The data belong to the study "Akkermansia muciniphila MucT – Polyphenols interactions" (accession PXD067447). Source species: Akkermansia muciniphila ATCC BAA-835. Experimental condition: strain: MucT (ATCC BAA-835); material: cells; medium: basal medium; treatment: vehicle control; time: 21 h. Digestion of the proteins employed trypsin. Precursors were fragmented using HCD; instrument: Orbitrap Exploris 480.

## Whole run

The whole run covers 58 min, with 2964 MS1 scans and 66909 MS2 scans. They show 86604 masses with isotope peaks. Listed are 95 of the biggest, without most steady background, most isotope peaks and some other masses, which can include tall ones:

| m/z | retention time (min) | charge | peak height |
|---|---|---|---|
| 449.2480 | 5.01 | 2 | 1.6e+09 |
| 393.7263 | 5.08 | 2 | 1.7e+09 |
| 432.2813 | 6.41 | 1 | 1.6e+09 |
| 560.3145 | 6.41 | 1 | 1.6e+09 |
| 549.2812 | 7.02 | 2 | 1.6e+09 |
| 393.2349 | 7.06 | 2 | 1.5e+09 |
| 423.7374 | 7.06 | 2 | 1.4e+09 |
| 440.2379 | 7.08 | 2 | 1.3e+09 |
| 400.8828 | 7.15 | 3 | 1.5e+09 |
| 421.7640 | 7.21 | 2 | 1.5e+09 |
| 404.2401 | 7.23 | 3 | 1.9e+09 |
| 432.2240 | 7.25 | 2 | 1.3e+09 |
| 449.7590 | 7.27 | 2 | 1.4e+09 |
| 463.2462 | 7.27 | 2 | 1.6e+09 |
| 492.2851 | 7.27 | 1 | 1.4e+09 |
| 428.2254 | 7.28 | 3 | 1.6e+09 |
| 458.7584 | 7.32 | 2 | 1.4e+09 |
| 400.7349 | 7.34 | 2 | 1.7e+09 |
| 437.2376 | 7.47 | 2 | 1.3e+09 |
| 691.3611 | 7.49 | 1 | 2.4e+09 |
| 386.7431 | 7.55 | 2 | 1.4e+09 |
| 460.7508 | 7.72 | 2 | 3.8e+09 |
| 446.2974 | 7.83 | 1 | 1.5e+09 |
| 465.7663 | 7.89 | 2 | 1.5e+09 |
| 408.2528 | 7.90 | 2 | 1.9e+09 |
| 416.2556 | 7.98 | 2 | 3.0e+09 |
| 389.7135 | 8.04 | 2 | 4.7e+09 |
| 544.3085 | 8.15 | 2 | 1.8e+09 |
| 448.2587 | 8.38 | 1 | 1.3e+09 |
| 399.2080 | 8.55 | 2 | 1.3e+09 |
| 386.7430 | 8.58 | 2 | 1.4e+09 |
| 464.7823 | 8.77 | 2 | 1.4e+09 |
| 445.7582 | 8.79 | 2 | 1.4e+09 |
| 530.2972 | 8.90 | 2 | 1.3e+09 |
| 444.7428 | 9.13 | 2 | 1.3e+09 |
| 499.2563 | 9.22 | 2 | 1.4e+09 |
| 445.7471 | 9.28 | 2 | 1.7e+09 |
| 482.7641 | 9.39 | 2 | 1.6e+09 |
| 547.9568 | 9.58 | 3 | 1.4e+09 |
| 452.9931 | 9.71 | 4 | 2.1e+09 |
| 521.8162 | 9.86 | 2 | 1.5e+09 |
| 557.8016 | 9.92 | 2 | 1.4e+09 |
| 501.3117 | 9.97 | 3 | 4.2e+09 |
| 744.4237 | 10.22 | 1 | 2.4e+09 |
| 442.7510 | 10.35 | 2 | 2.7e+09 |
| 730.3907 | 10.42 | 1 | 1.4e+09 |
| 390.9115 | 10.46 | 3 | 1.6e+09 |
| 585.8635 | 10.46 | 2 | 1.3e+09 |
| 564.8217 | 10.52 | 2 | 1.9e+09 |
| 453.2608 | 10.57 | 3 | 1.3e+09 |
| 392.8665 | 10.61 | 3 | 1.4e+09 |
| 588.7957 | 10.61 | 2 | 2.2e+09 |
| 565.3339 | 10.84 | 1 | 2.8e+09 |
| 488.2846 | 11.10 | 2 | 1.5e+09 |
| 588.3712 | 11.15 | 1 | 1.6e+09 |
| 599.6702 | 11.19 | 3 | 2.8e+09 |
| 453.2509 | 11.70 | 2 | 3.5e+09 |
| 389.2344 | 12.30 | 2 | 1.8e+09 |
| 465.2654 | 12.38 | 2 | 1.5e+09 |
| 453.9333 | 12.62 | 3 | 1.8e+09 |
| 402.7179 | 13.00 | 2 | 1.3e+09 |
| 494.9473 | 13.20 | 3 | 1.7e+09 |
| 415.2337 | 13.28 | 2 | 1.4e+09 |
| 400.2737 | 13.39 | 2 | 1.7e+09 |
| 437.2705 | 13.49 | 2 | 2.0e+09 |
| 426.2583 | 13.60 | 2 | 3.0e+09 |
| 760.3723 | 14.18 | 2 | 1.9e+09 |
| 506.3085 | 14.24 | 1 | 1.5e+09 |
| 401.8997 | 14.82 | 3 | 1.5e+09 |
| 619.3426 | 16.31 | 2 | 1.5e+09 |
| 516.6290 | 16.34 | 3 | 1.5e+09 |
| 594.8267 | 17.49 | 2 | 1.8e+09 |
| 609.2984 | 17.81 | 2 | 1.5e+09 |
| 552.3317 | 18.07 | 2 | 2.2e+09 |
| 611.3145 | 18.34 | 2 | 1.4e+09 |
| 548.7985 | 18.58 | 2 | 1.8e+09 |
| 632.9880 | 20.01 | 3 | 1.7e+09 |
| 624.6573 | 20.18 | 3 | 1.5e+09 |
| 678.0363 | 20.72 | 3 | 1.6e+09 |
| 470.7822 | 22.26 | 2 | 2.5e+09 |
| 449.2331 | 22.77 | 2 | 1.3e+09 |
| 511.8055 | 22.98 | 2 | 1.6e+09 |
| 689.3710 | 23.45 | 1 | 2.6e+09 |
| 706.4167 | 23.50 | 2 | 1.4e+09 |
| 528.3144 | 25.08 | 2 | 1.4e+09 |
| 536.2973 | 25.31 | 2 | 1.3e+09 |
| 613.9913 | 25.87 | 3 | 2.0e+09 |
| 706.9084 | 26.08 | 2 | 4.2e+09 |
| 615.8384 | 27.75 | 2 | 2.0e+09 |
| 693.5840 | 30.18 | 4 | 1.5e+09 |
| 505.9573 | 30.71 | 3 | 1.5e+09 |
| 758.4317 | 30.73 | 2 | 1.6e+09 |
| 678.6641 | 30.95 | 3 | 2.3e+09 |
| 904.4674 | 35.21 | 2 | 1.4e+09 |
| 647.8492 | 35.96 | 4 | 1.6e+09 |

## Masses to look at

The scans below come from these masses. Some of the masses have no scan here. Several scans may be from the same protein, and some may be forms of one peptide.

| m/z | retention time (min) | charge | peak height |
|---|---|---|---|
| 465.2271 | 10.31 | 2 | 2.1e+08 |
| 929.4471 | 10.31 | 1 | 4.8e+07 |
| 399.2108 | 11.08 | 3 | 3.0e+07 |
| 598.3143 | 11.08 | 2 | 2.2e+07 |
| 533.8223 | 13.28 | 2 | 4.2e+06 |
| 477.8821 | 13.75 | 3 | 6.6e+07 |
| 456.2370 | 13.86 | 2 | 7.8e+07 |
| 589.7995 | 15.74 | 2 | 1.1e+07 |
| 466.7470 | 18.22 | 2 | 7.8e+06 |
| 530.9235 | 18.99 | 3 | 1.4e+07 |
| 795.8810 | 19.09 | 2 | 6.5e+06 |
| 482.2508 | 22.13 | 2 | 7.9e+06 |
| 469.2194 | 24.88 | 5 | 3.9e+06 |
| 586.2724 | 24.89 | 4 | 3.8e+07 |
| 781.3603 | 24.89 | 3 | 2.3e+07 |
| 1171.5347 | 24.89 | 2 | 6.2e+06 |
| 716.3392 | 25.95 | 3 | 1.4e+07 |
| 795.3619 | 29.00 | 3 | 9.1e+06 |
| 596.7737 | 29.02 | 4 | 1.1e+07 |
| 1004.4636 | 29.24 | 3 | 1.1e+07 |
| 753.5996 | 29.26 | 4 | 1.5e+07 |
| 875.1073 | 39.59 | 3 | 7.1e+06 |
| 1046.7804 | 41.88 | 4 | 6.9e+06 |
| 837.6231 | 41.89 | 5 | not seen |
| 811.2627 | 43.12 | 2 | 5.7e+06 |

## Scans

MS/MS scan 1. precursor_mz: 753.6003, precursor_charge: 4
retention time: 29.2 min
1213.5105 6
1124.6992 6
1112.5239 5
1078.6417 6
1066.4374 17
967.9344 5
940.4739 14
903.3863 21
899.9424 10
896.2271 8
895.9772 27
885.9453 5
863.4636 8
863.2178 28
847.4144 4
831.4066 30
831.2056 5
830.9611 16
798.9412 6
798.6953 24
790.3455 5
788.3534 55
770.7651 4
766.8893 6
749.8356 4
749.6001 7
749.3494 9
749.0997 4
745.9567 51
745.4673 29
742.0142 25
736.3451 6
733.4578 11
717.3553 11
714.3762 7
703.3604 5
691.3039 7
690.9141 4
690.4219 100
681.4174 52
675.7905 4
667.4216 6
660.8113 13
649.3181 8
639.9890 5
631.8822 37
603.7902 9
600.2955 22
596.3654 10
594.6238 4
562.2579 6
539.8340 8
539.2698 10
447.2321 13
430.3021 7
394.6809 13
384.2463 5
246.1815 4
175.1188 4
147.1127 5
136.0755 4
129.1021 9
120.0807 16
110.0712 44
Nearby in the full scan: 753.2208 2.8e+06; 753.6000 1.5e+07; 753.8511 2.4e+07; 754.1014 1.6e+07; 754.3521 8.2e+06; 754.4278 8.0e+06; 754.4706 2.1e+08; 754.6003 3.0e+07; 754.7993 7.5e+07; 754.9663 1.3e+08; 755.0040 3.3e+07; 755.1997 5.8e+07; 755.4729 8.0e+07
Proposed sequence: ESLRDLPEHENIVEHFYDPEDQGSR
Assignment confidence: high, 99%
Peak labels:
- 788.35: y7
- 110.07: H immonium
- 831.41: b14++
- 742.01: b18+++
- 600.30: b15+++
- 903.39: y8
- 1066.44: y9
- 120.08: F immonium
- 940.47: b8
- 660.81: b11++
- 447.23: y4
- 394.68: y7++
- 717.36: b12++
- 539.27: b9++
- 899.94: b15++
- 603.79: b10++
- 749.35: parent-NH3++++
- 649.32: b16+++
- 749.60: parent-NH3++++ iso1
- 691.30: y6
- 714.38: b6
- 766.89: b13++
- 1213.51: y10
- 562.26: y5
- 967.93: y16++
- 1112.52: b18++
- 749.10: parent-H2O++++
- 175.12: y1
- 675.79: y11++
- 136.08: Y immonium
Likely also present: ARRPELLLELAVK, charge 2, m/z 754.47; its peaks: y1 147.11, y2 246.18, b3 384.25, y4 430.30, b9 1078.64, y10 1124.70

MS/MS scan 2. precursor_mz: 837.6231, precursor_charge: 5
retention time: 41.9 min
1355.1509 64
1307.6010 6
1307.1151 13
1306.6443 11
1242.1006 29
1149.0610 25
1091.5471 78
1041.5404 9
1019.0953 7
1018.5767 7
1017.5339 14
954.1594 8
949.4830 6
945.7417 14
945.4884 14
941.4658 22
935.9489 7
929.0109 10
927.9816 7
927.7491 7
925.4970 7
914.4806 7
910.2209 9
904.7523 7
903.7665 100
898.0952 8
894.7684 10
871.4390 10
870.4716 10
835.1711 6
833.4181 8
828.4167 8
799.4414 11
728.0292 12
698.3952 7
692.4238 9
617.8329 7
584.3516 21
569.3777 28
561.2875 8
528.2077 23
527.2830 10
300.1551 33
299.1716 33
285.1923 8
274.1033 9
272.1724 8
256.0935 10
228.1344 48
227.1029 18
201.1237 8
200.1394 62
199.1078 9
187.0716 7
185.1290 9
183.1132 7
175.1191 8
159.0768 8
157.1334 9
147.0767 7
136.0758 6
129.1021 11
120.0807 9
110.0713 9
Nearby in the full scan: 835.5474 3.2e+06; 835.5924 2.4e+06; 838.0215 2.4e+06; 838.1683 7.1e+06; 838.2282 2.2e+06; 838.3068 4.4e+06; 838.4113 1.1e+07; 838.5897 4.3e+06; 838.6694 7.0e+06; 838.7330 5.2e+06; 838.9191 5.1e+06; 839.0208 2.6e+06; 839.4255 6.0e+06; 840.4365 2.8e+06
Proposed sequence: DASVSFSEEDINRYLASSIHPQQHGTLAIFATNPAAGIR
Assignment confidence: low, 60%
Competing matches: other (low, 40%)
Peak labels:
- 584.35: y6
- 799.44: y8
- 870.47: y9
- 256.09: b3-H2O
- 120.08: F immonium
- 110.07: H immonium
- 274.10: b3
- 159.08: a2
- 175.12: y1
- 904.75: b24+++
- 187.07: b2
- 698.40: y7
- 136.08: Y immonium

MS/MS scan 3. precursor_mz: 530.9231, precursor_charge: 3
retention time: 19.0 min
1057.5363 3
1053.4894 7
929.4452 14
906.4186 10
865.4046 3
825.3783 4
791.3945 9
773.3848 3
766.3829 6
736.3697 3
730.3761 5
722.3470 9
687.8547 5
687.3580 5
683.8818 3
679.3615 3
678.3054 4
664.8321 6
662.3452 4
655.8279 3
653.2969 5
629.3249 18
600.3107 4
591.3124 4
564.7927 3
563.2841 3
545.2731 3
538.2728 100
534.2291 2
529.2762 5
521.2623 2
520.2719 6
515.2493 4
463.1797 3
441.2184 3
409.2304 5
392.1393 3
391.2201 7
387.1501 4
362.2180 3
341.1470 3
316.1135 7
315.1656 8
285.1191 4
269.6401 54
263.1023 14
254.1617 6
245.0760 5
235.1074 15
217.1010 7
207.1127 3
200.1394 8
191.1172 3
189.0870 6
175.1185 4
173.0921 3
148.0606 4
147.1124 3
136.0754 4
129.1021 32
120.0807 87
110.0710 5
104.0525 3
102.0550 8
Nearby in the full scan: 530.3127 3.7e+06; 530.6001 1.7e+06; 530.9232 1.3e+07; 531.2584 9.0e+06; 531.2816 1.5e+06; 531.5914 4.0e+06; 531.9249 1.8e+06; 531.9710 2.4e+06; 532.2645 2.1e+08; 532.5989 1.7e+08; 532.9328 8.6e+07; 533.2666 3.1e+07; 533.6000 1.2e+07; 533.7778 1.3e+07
Proposed sequence: FDEAAKYIDPRHE
Assignment confidence: high, 99%
Peak labels:
- 538.27: y4
- 120.08: F immonium
- 269.64: y4++
- 235.11: a2
- 263.10: b2
- 929.45: y7
- 722.35: b12++
- 200.14: int AK
- 102.06: E immonium
- 1053.49: b9
- 316.11: int DEA
- 391.22: int PRH
- 520.27: int KYID
- 254.16: int PR
- 766.38: y6
- 664.83: y11++
- 110.07: H immonium
- 653.30: y5
- 245.08: int DE
- 529.28: y8++
- 600.31: y10++
- 148.06: y1
- 285.12: y2
- 387.15: int DEAA
- 136.08: Y immonium
- 591.31: y10-H2O++
- 825.38: b7
- 564.79: y9++
- 1057.54: y8
- 463.18: b4
- 441.22: y3
- 392.14: b3
- 655.83: y11-H2O++

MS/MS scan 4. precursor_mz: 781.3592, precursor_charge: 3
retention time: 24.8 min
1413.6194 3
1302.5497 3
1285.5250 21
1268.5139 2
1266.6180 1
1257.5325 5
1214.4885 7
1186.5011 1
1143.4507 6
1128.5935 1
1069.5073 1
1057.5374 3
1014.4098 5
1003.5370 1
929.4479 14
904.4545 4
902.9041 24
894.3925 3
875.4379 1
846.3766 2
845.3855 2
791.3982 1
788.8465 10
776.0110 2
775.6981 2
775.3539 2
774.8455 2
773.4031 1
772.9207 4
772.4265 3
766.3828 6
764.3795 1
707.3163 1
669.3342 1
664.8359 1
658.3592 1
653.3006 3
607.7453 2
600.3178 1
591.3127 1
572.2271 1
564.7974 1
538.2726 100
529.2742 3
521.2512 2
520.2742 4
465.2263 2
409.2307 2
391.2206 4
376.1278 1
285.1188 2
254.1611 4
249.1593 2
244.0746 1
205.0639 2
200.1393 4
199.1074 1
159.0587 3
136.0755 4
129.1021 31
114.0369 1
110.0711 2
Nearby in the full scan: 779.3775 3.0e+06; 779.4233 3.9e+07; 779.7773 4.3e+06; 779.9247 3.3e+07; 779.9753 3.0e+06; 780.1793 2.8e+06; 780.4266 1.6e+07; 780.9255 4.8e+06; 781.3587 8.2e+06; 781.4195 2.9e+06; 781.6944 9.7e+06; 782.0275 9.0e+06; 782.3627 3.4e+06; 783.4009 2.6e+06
Against scan 3, this peptide measures about 751.31 Da heavier. Shared peaks include that scan's y5, y6, y7, y8, y8++, y9++, y10++ and y11++. Moved by the same mass: scan 3's b2 to 1014.41 (b9 here), b3 to 1143.45 (b10 here), b4 to 1214.49 (b11 here).
Proposed sequence: CTGNYGRFDEAAKYIDPRHE
Assignment confidence: high, 99%
Peak labels:
- 538.27: y4
- 902.90: b16++
- 1285.53: b12
- 929.45: y7
- 788.85: b14++
- 1214.49: b11
- 766.38: y6
- 1143.45: b10
- 1014.41: b9
- 1257.53: a12
- 520.27: y8-H2O++
- 200.14: int AK
- 136.08: Y immonium
- 254.16: int PR
- 391.22: int PRH
- 653.30: y5
- 1413.62: b13
- 529.27: y8++
- 1057.54: y8
- 894.39: b16-NH3++
- 845.39: b15++
- 775.35: parent-H2O+++
- 521.25: y4-NH3
- 285.12: y2
- 205.06: b2
- 465.23: y7++
- 110.07: H immonium
- 607.75: b11++
- 591.31: y10-H2O++
- 376.13: b4
- 244.07: b3-H2O
- 707.32: b13++
- 600.32: y10++
- 1069.51: y18++
- 1186.50: a11
- 572.23: b10++
- 664.84: y11++
- 564.80: y9++

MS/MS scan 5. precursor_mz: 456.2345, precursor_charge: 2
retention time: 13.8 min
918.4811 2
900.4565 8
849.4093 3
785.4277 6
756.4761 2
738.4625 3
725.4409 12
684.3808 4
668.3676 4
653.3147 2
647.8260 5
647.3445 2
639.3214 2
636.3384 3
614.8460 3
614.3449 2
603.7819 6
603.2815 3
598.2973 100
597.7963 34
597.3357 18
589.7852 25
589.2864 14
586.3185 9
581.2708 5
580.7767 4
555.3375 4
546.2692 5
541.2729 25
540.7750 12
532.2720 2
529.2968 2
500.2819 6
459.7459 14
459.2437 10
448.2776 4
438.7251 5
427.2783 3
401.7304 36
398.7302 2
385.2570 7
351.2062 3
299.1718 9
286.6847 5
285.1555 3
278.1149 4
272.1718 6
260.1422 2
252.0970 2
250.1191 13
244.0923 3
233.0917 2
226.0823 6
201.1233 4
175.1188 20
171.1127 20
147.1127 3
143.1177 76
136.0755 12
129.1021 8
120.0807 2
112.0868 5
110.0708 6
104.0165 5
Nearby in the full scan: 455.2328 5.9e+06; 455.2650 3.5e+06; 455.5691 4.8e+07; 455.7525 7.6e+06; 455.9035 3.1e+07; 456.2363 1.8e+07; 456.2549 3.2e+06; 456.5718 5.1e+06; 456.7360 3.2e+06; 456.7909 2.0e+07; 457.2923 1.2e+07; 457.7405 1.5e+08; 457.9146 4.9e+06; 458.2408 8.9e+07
Proposed sequence: ENAPDIPR
Assignment confidence: fairly high, 90%
Peak labels:
- 175.12: y1
- 597.34: y5
- 299.17: y5++
- 385.26: y3
- 226.08: b2-H2O
- 272.17: y2
- 500.28: y4
- 112.09: R-NH3 immonium
- 668.37: y6
- 244.09: b2

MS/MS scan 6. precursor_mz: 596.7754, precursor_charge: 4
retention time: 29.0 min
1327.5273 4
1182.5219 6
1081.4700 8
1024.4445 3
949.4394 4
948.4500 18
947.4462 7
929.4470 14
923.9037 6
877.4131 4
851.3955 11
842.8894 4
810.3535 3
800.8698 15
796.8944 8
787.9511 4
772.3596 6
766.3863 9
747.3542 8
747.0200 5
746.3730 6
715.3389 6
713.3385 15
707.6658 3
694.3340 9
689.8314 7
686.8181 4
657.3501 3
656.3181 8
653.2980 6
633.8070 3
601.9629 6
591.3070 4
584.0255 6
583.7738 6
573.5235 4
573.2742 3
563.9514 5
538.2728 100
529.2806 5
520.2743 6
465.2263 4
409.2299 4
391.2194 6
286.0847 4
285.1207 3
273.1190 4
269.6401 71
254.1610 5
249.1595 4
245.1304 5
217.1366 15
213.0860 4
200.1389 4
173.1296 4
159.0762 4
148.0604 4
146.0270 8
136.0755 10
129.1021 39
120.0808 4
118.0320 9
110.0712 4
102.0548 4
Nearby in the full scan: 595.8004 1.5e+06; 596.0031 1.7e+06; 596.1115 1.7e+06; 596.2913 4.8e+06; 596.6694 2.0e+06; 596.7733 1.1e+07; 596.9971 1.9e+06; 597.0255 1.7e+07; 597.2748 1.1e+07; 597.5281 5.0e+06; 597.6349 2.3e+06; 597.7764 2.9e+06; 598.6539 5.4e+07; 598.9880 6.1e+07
Compared with scan 4, this peptide measures about 42.02 Da heavier. Shared peaks include scan 4's y2, y4, y5, y6, y7, y7++ and y8++. Moved by the same mass, divided by the ion's charge: scan 4's b12 to 1327.53, b16++ to 923.90.
Proposed sequence: [+42.0106]-CTGNYGRFDEAAKYIDPRHE
Assignment confidence: high, 98%
Peak labels:
- 538.27: y4
- 269.64: y4++
- 713.34: y18+++
- 929.45: y7
- 136.08: Y immonium
- 118.03: a1
- 766.39: y6
- 694.33: y17+++
- 656.32: y16+++
- 747.35: y19+++ iso1
- 146.03: b1
- 520.27: y8-H2O++
- 653.30: y5
- 391.22: int PRH
- 923.90: b16++
- 601.96: y15+++
- 254.16: int PR
- 747.02: y19+++
- 529.28: y8++
- 273.12: int TGN
- 102.05: E immonium
- 110.07: H immonium
- 159.08: int TG
- 120.08: F immonium
- 1327.53: b12
- 148.06: y1
- 213.09: int DP
- 200.14: int AK
- 465.23: y7++
- 286.08: b3-H2O
- 591.31: y10-H2O++
- 285.12: y2

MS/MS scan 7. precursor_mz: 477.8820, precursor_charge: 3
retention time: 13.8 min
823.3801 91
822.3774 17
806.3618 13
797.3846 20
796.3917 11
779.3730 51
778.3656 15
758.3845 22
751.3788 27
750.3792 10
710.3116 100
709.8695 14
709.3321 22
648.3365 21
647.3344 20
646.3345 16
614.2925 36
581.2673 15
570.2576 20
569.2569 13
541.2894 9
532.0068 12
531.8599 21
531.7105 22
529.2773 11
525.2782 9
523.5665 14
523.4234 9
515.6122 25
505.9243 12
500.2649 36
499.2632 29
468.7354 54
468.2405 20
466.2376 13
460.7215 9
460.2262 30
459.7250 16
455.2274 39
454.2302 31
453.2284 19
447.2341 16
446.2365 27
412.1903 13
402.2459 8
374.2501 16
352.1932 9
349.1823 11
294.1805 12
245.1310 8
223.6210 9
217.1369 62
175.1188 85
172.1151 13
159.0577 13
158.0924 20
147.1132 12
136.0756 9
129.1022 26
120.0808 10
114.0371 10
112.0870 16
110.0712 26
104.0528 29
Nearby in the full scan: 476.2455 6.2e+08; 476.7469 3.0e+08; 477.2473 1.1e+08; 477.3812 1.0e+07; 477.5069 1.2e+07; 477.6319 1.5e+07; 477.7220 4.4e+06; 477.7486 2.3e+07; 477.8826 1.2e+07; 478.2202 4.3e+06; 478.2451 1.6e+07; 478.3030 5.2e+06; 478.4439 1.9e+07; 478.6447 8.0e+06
Proposed sequence: CTGNYGRFDEAAK
Assignment confidence: fairly high, 90%
Peak labels:
- 614.29: y11++
- 129.10: y1-H2O
- 112.09: R-NH3 immonium
- 447.23: y8++
- 147.11: y1
- 120.08: F immonium
- 136.08: Y immonium

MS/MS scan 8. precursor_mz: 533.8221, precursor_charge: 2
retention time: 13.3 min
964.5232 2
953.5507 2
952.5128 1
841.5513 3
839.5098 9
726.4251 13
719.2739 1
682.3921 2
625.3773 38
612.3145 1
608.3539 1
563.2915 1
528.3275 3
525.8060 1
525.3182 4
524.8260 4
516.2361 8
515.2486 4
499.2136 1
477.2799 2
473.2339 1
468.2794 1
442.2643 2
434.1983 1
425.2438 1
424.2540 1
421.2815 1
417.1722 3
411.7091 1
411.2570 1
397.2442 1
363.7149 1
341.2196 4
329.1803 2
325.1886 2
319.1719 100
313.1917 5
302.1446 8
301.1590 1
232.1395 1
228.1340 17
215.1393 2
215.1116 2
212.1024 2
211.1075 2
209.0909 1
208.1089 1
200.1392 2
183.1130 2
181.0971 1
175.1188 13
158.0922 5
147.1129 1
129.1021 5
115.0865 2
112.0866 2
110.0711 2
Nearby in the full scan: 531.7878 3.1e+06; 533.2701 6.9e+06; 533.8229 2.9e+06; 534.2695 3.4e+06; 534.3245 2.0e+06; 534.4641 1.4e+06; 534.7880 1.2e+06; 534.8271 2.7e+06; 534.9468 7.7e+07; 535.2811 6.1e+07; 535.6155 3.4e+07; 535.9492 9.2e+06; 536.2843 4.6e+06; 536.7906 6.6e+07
Proposed sequence: LNLTPPQKR
Assignment confidence: high, 99%
Peak labels:
- 625.38: y5
- 228.13: b2
- 726.43: y6
- 175.12: y1
- 839.51: y7
- 313.19: y5++
- 158.09: y1-NH3
- 341.22: b3
- 528.33: y4
- 200.14: a2
- 442.26: b4
- 211.11: b2-NH3
- 953.55: y8
- 112.09: R-NH3 immonium
- 215.14: int LT
- 329.18: int NLT
- 477.28: y8++
- 425.24: b4-NH3
- 608.35: y5-NH3
- 363.71: y6++
- 424.25: b4-H2O
- 411.26: y7-H2O++
- 468.28: y8-H2O++

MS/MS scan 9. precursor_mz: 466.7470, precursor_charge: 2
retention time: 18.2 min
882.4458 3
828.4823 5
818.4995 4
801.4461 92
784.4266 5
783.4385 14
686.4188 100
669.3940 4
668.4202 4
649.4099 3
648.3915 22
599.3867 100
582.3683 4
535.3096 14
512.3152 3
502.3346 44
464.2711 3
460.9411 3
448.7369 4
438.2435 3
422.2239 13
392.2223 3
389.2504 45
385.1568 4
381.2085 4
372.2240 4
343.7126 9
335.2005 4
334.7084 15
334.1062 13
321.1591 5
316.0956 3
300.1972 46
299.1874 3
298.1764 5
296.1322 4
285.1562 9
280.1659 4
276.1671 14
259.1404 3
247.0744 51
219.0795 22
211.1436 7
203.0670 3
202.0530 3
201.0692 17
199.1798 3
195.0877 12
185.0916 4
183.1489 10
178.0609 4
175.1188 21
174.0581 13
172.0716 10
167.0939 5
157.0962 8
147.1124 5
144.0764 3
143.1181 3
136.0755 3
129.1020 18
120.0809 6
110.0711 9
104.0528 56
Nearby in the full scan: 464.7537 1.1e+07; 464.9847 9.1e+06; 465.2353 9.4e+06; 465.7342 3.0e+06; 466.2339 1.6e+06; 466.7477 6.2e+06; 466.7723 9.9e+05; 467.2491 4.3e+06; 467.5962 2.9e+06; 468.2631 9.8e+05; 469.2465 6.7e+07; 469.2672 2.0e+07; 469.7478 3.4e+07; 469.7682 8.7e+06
Proposed sequence: MDSPIITR
Assignment confidence: high, 99%
Peak labels:
- 686.42: y6
- 599.39: y5
- 801.45: y7
- 104.05: M immonium
- 247.07: b2
- 300.20: y5++
- 389.25: y3
- 502.33: y4
- 219.08: a2
- 175.12: y1
- 334.71: y6-H2O++
- 276.17: y2
- 783.44: y7-H2O
- 334.11: b3
- 183.15: int PI-CO
- 343.71: y6++
- 157.10: int SP-CO
- 211.14: int PI
- 784.43: y7-NH3
- 298.18: int SPI
- 185.09: int SP
- 335.20: y6-NH3++
- 669.39: y6-NH3
- 280.17: int SPI-H2O
- 372.22: y3-NH3
- 203.07: int DS
- 259.14: y2-NH3
- 392.22: y7-H2O++
- 316.10: b3-H2O
Likely also present: NGLLISSTK, charge 2, m/z 466.77; its peaks: y1 147.11, b2 172.07, b3 285.16, y4 422.22, y5 535.31, y6 648.39, y8 818.50

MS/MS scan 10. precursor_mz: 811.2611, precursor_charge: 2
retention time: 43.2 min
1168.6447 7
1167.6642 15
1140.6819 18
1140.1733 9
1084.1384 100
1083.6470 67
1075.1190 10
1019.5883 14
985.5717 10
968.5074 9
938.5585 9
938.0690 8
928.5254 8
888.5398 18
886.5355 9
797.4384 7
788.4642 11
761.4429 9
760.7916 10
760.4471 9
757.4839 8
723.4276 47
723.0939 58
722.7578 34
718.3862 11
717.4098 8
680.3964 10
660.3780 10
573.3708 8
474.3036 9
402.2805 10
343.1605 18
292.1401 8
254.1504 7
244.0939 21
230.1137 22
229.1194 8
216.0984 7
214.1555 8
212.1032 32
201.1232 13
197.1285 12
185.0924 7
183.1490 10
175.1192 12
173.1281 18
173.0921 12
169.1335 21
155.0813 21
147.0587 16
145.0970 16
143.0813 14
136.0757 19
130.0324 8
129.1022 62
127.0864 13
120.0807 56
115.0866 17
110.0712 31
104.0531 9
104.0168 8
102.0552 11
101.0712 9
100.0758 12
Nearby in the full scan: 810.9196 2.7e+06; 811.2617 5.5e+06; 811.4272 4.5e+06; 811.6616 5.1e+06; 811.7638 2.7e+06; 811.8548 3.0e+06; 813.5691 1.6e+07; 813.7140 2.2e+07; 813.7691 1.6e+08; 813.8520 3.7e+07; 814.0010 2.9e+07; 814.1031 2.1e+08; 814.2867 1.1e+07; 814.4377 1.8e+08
Proposed sequence: no confident match

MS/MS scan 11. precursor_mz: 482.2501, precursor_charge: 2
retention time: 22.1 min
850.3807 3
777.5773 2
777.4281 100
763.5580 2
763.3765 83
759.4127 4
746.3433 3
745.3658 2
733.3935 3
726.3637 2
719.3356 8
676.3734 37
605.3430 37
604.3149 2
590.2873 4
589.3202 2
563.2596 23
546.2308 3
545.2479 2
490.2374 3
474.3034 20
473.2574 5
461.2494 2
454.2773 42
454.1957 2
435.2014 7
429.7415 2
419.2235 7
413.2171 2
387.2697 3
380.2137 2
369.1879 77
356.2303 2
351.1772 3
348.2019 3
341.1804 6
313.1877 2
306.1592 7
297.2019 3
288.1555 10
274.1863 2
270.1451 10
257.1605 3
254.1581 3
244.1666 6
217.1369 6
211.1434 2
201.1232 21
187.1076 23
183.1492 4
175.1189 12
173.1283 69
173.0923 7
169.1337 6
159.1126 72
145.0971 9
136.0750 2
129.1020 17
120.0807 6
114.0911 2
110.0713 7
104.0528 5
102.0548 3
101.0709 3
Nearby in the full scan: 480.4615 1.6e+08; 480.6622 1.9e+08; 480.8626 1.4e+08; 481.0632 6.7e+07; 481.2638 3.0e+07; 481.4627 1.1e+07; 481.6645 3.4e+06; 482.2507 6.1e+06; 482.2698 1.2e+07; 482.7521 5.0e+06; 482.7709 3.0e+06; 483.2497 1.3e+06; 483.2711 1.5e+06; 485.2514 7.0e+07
Proposed sequence: SLSLQEMR
Assignment confidence: high, 99%
Peak labels:
- 763.38: y6
- 173.13: a2
- 563.26: y4
- 201.12: b2
- 175.12: y1
- 270.15: b3-H2O
- 288.16: b3
- 435.20: y3
- 306.16: y2
- 104.05: M immonium
- 546.23: y4-NH3
- 102.05: E immonium
- 746.34: y6-NH3
- 101.07: Q immonium
- 745.37: y6-H2O
- 545.25: y4-H2O
Likely also present: SVTAMSIVR, charge 2, m/z 482.27; its peaks: b2 187.11, y2 274.19, y3 387.27, y4 474.30, y5 605.34, y7 777.43

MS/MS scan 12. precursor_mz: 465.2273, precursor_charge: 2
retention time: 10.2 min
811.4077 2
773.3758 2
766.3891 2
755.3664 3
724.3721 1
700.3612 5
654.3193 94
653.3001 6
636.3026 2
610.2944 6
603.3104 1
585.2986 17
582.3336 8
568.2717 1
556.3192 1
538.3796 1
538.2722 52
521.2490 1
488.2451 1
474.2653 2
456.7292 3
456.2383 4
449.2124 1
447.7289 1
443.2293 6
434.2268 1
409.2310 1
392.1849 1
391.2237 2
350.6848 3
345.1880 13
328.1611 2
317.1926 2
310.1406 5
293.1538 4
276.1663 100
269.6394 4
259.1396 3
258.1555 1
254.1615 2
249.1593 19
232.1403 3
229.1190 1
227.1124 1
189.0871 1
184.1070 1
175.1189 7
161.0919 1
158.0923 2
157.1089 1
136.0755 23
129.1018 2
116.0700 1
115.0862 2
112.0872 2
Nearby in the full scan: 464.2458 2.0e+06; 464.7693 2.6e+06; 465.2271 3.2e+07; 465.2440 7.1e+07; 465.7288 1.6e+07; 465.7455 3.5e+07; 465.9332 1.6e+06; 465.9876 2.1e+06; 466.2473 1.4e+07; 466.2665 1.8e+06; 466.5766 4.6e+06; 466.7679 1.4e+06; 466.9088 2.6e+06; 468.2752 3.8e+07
Relative to scan 3, the neutral mass is about 661.31 Da lighter. Shared peaks include scan 3's y4, y4++, y5 and y6. Moved by the same mass: scan 3's b9 to 392.18 (b3 here).
Proposed sequence: YIDPRHE
Assignment confidence: fairly high, 95%
Peak labels:
- 538.27: y4
- 136.08: Y immonium
- 249.16: a2
- 653.30: y5
- 269.64: y4++
- 259.14: b2-H2O
- 112.09: R-NH3 immonium
- 766.39: y6
- 392.18: b3
- 521.25: y4-NH3

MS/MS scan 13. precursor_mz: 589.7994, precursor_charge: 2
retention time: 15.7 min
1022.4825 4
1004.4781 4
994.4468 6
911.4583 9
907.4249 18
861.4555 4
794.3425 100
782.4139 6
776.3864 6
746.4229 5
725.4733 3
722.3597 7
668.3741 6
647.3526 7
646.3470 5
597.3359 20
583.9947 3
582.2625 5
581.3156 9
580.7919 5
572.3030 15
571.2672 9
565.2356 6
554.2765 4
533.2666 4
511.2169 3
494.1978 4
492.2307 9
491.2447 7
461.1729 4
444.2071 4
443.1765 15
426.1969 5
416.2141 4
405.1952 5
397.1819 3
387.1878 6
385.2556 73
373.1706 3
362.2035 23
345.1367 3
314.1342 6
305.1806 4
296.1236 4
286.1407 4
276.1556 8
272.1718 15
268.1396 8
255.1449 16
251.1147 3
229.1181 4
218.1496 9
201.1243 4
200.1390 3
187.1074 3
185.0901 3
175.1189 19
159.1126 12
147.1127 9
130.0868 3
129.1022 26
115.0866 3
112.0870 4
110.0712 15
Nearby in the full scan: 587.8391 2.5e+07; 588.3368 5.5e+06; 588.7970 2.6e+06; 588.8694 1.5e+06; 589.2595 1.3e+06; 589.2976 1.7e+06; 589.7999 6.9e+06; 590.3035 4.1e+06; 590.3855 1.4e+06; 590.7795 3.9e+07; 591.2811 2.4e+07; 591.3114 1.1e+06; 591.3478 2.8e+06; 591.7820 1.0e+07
Against scan 5, the neutral mass is about 267.13 Da heavier. The peaks in common include scan 5's y1, y2, y3, y5 and y6.
Proposed sequence: [-17.0265]-QRENAPDIPR
Assignment confidence: high, 99%
Peak labels:
- 794.34: b7
- 385.26: y3
- 597.34: y5
- 175.12: y1
- 907.42: b8
- 255.14: y2-NH3
- 272.17: y2
- 911.46: y8
- 268.14: b2
- 668.37: y6
- 782.41: y7
- 565.24: b5-NH3
- 580.79: parent-H2O++
- 582.26: b5
- 494.20: b4-NH3
- 229.12: int DI
- 112.09: R-NH3 immonium
- 201.12: int DI-CO
- 1004.48: b9
- 397.18: b3
- 251.11: b2-NH3

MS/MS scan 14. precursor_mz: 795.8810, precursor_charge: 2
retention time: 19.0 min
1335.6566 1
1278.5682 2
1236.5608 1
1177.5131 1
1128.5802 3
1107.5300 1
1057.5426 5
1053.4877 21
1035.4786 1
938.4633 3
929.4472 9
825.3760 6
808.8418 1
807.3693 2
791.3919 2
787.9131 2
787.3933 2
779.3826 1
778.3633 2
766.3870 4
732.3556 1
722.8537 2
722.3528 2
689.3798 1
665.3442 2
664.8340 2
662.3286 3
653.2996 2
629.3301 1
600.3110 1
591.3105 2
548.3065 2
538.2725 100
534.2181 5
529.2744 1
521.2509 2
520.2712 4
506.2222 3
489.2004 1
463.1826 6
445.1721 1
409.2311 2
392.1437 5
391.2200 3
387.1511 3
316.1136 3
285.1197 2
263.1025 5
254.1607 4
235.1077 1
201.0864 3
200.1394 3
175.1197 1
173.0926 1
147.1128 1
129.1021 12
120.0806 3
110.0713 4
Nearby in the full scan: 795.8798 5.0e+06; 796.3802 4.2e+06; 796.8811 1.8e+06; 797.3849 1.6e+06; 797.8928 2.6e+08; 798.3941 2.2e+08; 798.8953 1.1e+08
Same neutral mass as scan 3, in a different charge state and at about the same time. The peaks in common include scan 3's y4, y5, y6, y7, y8, y8++, y10++ and y11++.
Proposed sequence: FDEAAKYIDPRHE
Assignment confidence: high, 99%
Peak labels:
- 538.27: y4
- 1053.49: b9
- 929.45: y7
- 463.18: b4
- 825.38: b7
- 392.14: b3
- 534.22: b5
- 263.10: b2
- 1057.54: y8
- 766.39: y6
- 110.07: H immonium
- 254.16: int PR
- 391.22: int PRH
- 1128.58: y9
- 316.11: int DEA
- 938.46: b8
- 387.15: int DEAA
- 120.08: F immonium
- 201.09: int EA
- 506.22: a5
- 200.14: int AK
- 285.12: y2
- 521.25: y4-NH3
- 807.37: b7-H2O
- 722.85: b12++ iso1
- 591.31: y10-H2O++
- 653.30: y5
- 664.83: y11++
- 722.35: b12++
- 529.27: y8++
- 1035.48: b9-H2O
- 600.31: y10++
- 173.09: int EA-CO
- 445.17: b4-H2O
- 235.11: a2

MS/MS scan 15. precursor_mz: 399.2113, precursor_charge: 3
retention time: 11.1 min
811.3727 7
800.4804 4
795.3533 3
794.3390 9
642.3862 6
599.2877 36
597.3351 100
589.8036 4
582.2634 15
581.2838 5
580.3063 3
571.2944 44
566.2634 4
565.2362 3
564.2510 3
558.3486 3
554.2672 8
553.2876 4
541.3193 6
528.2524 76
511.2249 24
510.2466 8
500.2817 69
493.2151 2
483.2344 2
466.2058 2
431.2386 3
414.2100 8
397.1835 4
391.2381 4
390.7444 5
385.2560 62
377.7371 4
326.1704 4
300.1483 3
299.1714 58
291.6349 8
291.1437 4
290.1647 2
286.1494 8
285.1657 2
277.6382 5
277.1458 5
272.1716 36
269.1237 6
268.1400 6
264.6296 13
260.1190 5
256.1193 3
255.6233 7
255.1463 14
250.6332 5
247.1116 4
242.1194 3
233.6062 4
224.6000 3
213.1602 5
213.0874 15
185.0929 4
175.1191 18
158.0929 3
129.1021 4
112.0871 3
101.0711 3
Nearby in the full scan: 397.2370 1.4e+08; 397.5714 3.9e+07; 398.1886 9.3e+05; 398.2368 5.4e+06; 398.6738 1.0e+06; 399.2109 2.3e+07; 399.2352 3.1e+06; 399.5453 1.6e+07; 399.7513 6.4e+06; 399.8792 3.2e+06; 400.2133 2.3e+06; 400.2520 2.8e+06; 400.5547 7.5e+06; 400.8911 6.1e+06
Against scan 13, the neutral mass is about 17.03 Da heavier. The peaks in common include scan 13's y1, y2, y3 and y5. Moved by the same mass: scan 13's b2 to 285.17, b3 to 414.21, b5 to 599.29, b7 to 811.37.
Proposed sequence: QRENAPDIPR
Assignment confidence: high, 99%
Peak labels:
- 597.34: y5
- 528.25: b4
- 500.28: y4
- 385.26: y3
- 299.17: y5++
- 571.29: a5
- 272.17: y2
- 599.29: b5
- 511.22: b4-NH3
- 175.12: y1
- 213.09: int PD
- 582.26: b5-NH3
- 255.15: y2-NH3
- 264.63: b4++
- 794.34: b7-NH3
- 286.15: int RE
- 414.21: b3
- 510.25: b4-H2O
- 291.63: b5-NH3++
- 255.62: b4-H2O++
- 811.37: b7
- 268.14: b2-NH3
- 581.28: b5-H2O
- 326.17: int PDI
- 185.09: int PD-CO
- 397.18: b3-NH3
- 291.14: b5-H2O++
- 158.09: y1-NH3
- 112.09: R-NH3 immonium
- 300.15: b5++
- 256.12: b4-NH3++
- 101.07: a1
- 580.31: y5-NH3
- 285.17: b2
- 290.16: y5-H2O++

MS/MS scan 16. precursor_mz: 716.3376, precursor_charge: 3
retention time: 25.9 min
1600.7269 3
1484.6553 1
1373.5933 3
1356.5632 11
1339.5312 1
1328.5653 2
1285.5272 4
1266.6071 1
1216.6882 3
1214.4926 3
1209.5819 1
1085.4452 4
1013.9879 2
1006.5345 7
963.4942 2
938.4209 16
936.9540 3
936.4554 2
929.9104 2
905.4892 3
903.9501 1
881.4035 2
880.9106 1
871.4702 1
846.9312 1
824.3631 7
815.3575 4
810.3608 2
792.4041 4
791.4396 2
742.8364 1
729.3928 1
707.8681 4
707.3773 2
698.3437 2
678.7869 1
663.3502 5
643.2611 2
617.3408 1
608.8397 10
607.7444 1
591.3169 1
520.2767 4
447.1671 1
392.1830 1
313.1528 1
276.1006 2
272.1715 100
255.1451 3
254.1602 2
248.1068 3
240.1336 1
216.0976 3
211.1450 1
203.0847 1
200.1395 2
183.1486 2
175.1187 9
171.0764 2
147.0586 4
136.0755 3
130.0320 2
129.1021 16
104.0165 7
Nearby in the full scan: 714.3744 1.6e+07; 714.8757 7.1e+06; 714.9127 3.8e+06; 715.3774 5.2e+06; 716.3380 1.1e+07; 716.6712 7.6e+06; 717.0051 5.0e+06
Proposed sequence: C[+71.0371]TGNYGRFDEAAKYIDPR
Assignment confidence: medium, 70%
Competing matches: other (very low, 30%)
Peak labels:
- 272.17: y2
- 938.42: b16++
- 1356.56: b12
- 175.12: y1
- 824.36: b14++
- 663.35: y5
- 1285.53: b11
- 520.28: int KYID
- 147.06: a1
- 1085.45: b9
- 815.36: b14-H2O++
- 1214.49: b10
- 936.95: y16++ iso1
- 255.15: y2-NH3
- 136.08: Y immonium
- 248.11: a2
- 200.14: int AK
- 936.46: y16++
- 276.10: b2
- 791.44: y6
- 1328.57: a12
- 254.16: y2-H2O
- 929.91: b16-NH3++
- 643.26: b11++
- 678.79: b12++
- 1339.53: b12-NH3
- 447.17: b4
- 392.18: int YID
- 607.74: b10++
- 742.84: b13++
- 1484.66: b13
- 880.91: b15++

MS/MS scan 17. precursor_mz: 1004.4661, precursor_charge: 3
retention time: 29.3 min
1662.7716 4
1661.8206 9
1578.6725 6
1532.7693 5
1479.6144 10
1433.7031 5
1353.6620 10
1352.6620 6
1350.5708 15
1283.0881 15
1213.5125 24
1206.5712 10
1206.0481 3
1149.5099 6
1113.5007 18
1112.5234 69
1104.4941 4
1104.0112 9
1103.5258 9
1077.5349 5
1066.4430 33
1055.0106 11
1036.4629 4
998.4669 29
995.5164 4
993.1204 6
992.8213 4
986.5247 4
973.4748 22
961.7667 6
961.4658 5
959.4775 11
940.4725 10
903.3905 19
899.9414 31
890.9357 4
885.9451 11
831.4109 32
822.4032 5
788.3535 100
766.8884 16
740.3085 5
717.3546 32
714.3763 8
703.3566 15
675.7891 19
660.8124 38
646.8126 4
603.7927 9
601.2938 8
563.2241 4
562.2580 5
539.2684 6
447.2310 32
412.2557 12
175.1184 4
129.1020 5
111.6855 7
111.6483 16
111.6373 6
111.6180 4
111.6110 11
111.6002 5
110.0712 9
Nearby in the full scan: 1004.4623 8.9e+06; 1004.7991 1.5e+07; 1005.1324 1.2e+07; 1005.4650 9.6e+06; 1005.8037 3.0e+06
The same neutral mass as scan 1, at another charge and at about the same time. Shared peaks include that scan's b18++, y1, y4, y5, y7, y9, y10 and y11++.
Proposed sequence: ESLRDLPEHENIVEHFYDPEDQGSR
Assignment confidence: high, 98%
Peak labels:
- 788.35: y7
- 1112.52: b18++
- 660.81: b11++
- 1066.44: y9
- 447.23: y4
- 831.41: b14++
- 717.35: b12++
- 899.94: b15++
- 998.47: parent-H2O+++
- 1213.51: y10
- 973.47: b16++
- 675.79: y11++
- 766.89: b13++
- 1350.57: y11
- 1283.09: b21++
- 1055.01: b17++
- 1479.61: y12
- 940.47: b8
- 1206.57: b10
- 1104.01: b18-NH3++
- 110.07: H immonium
- 603.79: b10++
- 1661.82: b14
- 714.38: b6
- 601.29: b5
- 1578.67: y13
- 539.27: b9++
- 1149.51: y19++
- 740.31: y12++
- 1077.53: b9
- 1532.77: b13
- 562.26: y5
- 1433.70: b12
- 822.40: b14-H2O++
- 563.22: int HFYD
- 1036.46: y17++
- 890.94: b15-H2O++
- 175.12: y1
- 1206.05: y20++

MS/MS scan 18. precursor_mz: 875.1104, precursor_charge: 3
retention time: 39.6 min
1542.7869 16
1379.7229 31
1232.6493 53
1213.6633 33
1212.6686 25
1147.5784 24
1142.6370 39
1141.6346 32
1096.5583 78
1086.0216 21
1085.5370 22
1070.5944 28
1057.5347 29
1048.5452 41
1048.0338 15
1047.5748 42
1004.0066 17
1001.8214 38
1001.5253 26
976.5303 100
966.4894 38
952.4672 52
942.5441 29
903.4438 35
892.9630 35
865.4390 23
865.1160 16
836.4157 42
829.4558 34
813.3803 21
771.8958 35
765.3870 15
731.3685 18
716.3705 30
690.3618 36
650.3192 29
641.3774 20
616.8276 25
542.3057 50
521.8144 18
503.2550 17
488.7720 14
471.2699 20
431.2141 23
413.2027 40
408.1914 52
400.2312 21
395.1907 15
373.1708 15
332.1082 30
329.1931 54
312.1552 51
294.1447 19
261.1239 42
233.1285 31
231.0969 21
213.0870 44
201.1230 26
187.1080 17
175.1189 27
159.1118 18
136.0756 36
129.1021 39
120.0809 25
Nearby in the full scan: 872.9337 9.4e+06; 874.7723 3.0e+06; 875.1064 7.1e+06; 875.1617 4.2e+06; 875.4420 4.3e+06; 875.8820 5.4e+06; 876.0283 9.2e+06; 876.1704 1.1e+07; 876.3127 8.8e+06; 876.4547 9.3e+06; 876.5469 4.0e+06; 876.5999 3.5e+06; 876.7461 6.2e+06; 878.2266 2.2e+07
Proposed sequence: ETVTPYFIEYFGQAPTHVAAAPGR as its M+1 isotope
Assignment confidence: fairly high, 90%
Peak labels:
- 976.53: y10
- 1096.56: y20++
- 329.19: y3
- 1232.65: y13
- 408.19: int PYF
- 312.16: b3-H2O
- 542.31: y6
- 213.09: b2-H2O
- 261.12: int PY
- 1047.57: y11
- 836.42: y16++
- 413.20: b4-H2O
- 966.49: y18++
- 690.36: y14++
- 136.08: Y immonium
- 892.96: y17++
- 771.90: y15++
- 1379.72: y14
- 233.13: int PY-CO
- 650.32: int PYFIE
- 175.12: y1
- 201.12: int TV
- 120.08: F immonium
- 616.83: y13++
- 1147.58: b21++
- 431.21: b4
- 231.10: b2
- 400.23: y4
- 813.38: int PYFIEY
- 641.38: y7
- 471.27: y5
- 1542.79: y15
- 1048.03: y19++
- 488.77: y10++
Likely also present: SVADYAAQLLNVQAER, charge 2, m/z 874.45; its peaks: b2 187.11, b4 373.17, y4 503.26, y6 716.37, y7 829.46, y8 942.54, y9 1070.59, y10 1141.63, y11 1212.67

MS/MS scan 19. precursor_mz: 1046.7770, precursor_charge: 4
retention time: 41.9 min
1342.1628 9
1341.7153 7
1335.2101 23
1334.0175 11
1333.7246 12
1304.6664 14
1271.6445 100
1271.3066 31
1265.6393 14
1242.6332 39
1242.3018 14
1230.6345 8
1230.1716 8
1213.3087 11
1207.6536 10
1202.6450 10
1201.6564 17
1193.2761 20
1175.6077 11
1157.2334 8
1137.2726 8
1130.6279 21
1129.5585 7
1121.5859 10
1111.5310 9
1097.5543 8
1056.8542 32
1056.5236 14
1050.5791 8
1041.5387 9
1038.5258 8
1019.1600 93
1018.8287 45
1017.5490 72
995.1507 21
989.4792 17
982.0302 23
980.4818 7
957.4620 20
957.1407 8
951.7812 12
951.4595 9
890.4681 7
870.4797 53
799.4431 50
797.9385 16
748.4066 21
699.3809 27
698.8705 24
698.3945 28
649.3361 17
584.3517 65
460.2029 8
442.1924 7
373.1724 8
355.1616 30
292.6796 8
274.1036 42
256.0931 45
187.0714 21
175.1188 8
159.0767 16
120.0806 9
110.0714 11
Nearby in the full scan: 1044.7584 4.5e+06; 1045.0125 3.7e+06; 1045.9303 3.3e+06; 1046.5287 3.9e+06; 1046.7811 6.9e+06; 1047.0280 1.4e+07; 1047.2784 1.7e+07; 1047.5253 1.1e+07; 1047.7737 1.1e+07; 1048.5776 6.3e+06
Proposed sequence: DASVSFSEEDINRYLASSIHPQQHGTLAIFATNPAAGIR
Assignment confidence: fairly high, 90%
Peak labels:
- 1271.64: y35+++ iso1
- 1019.16: b28+++ iso1
- 1017.55: y10
- 584.35: y6
- 870.48: y9
- 799.44: y8
- 1018.83: b28+++
- 256.09: b3-H2O
- 274.10: b3
- 1242.63: y34+++ iso1
- 1056.85: b29+++ iso1
- 1271.31: y35+++
- 355.16: b4-H2O
- 698.39: y7
- 982.03: y19++
- 187.07: b2
- 1130.63: y11
- 995.15: b27+++
- 1193.28: y33+++
- 159.08: a2
- 1242.30: y34+++
- 1056.52: b29+++
- 110.07: H immonium
- 120.08: F immonium
- 1111.53: b20++
- 175.12: y1
- 460.20: b5
- 292.68: y6++
- 373.17: b4
- 442.19: b5-H2O

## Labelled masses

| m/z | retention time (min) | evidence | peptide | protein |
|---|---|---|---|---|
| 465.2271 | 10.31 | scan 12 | YIDPRHE | NIF system FeS cluster assembly NifU N-terminal domain-containing protein (B2UNK0) |
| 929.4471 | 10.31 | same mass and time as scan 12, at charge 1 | YIDPRHE | NIF system FeS cluster assembly NifU N-terminal domain-containing protein (B2UNK0) |
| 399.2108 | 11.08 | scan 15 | QRENAPDIPR | Uncharacterized protein (B2UMY5) |
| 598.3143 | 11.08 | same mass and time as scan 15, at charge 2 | QRENAPDIPR | Uncharacterized protein (B2UMY5) |
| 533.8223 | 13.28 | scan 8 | LNLTPPQKR | Uncharacterized protein (B2UMY5) |
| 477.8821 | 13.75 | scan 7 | CTGNYGRFDEAAK | NIF system FeS cluster assembly NifU N-terminal domain-containing protein (B2UNK0) |
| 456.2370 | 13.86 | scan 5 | ENAPDIPR | Uncharacterized protein (B2UMY5) |
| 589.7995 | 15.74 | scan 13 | [-17.0265]-QRENAPDIPR | Uncharacterized protein (B2UMY5) |
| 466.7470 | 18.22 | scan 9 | MDSPIITR | Glutamyl-tRNA synthetase class Ic (B2UL40) |
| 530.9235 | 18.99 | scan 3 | FDEAAKYIDPRHE | NIF system FeS cluster assembly NifU N-terminal domain-containing protein (B2UNK0) |
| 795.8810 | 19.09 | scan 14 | FDEAAKYIDPRHE | NIF system FeS cluster assembly NifU N-terminal domain-containing protein (B2UNK0) |
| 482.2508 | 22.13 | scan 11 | SLSLQEMR | Glutamyl-tRNA synthetase class Ic (B2UL40) |
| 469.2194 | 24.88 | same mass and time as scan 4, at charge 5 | CTGNYGRFDEAAKYIDPRHE | NIF system FeS cluster assembly NifU N-terminal domain-containing protein (B2UNK0) |
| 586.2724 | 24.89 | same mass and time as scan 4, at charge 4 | CTGNYGRFDEAAKYIDPRHE | NIF system FeS cluster assembly NifU N-terminal domain-containing protein (B2UNK0) |
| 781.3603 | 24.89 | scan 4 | CTGNYGRFDEAAKYIDPRHE | NIF system FeS cluster assembly NifU N-terminal domain-containing protein (B2UNK0) |
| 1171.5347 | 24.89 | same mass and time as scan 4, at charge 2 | CTGNYGRFDEAAKYIDPRHE | NIF system FeS cluster assembly NifU N-terminal domain-containing protein (B2UNK0) |
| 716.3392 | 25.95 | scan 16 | C[+71.0371]TGNYGRFDEAAKYIDPR (uncertain) | NIF system FeS cluster assembly NifU N-terminal domain-containing protein (B2UNK0), if the peptide is right |
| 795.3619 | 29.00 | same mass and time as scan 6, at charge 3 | [+42.0106]-CTGNYGRFDEAAKYIDPRHE | NIF system FeS cluster assembly NifU N-terminal domain-containing protein (B2UNK0) |
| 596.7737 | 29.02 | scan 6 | [+42.0106]-CTGNYGRFDEAAKYIDPRHE | NIF system FeS cluster assembly NifU N-terminal domain-containing protein (B2UNK0) |
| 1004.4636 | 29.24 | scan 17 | ESLRDLPEHENIVEHFYDPEDQGSR | Uncharacterized protein (B2UMY5) |
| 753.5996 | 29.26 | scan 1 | ESLRDLPEHENIVEHFYDPEDQGSR | Uncharacterized protein (B2UMY5) |
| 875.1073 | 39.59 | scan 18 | ETVTPYFIEYFGQAPTHVAAAPGR as its M+1 isotope | Galactokinase (B2UQR6) |
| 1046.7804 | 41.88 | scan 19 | DASVSFSEEDINRYLASSIHPQQHGTLAIFATNPAAGIR | Uncharacterized protein (B2UMY5) |
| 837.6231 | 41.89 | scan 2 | DASVSFSEEDINRYLASSIHPQQHGTLAIFATNPAAGIR (uncertain) | Uncharacterized protein (B2UMY5), if the peptide is right |
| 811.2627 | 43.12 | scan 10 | unknown | - |

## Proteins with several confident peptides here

- Scans 1, 5, 8, 13, 15, 17 and 19: 5 peptides of Uncharacterized protein (Amuc_0352, B2UMY5). These scans cover residues 19-43, 92-101, 110-148 and 266-274 of its 276 residues. Scan 2 may belong here too.
- Scans 3, 4, 6, 7, 12 and 14: 4 peptides of NIF system FeS cluster assembly NifU N-terminal domain-containing protein (Amuc_1902, B2UNK0). These scans cover residues 211-230 of its 230 residues. Scan 16 may belong here too.
- Scans 9 and 11: 2 peptides of Glutamyl-tRNA synthetase class Ic (Amuc_1491, B2UL40). These scans cover residues 1-8 and 258-265 of its 281 residues.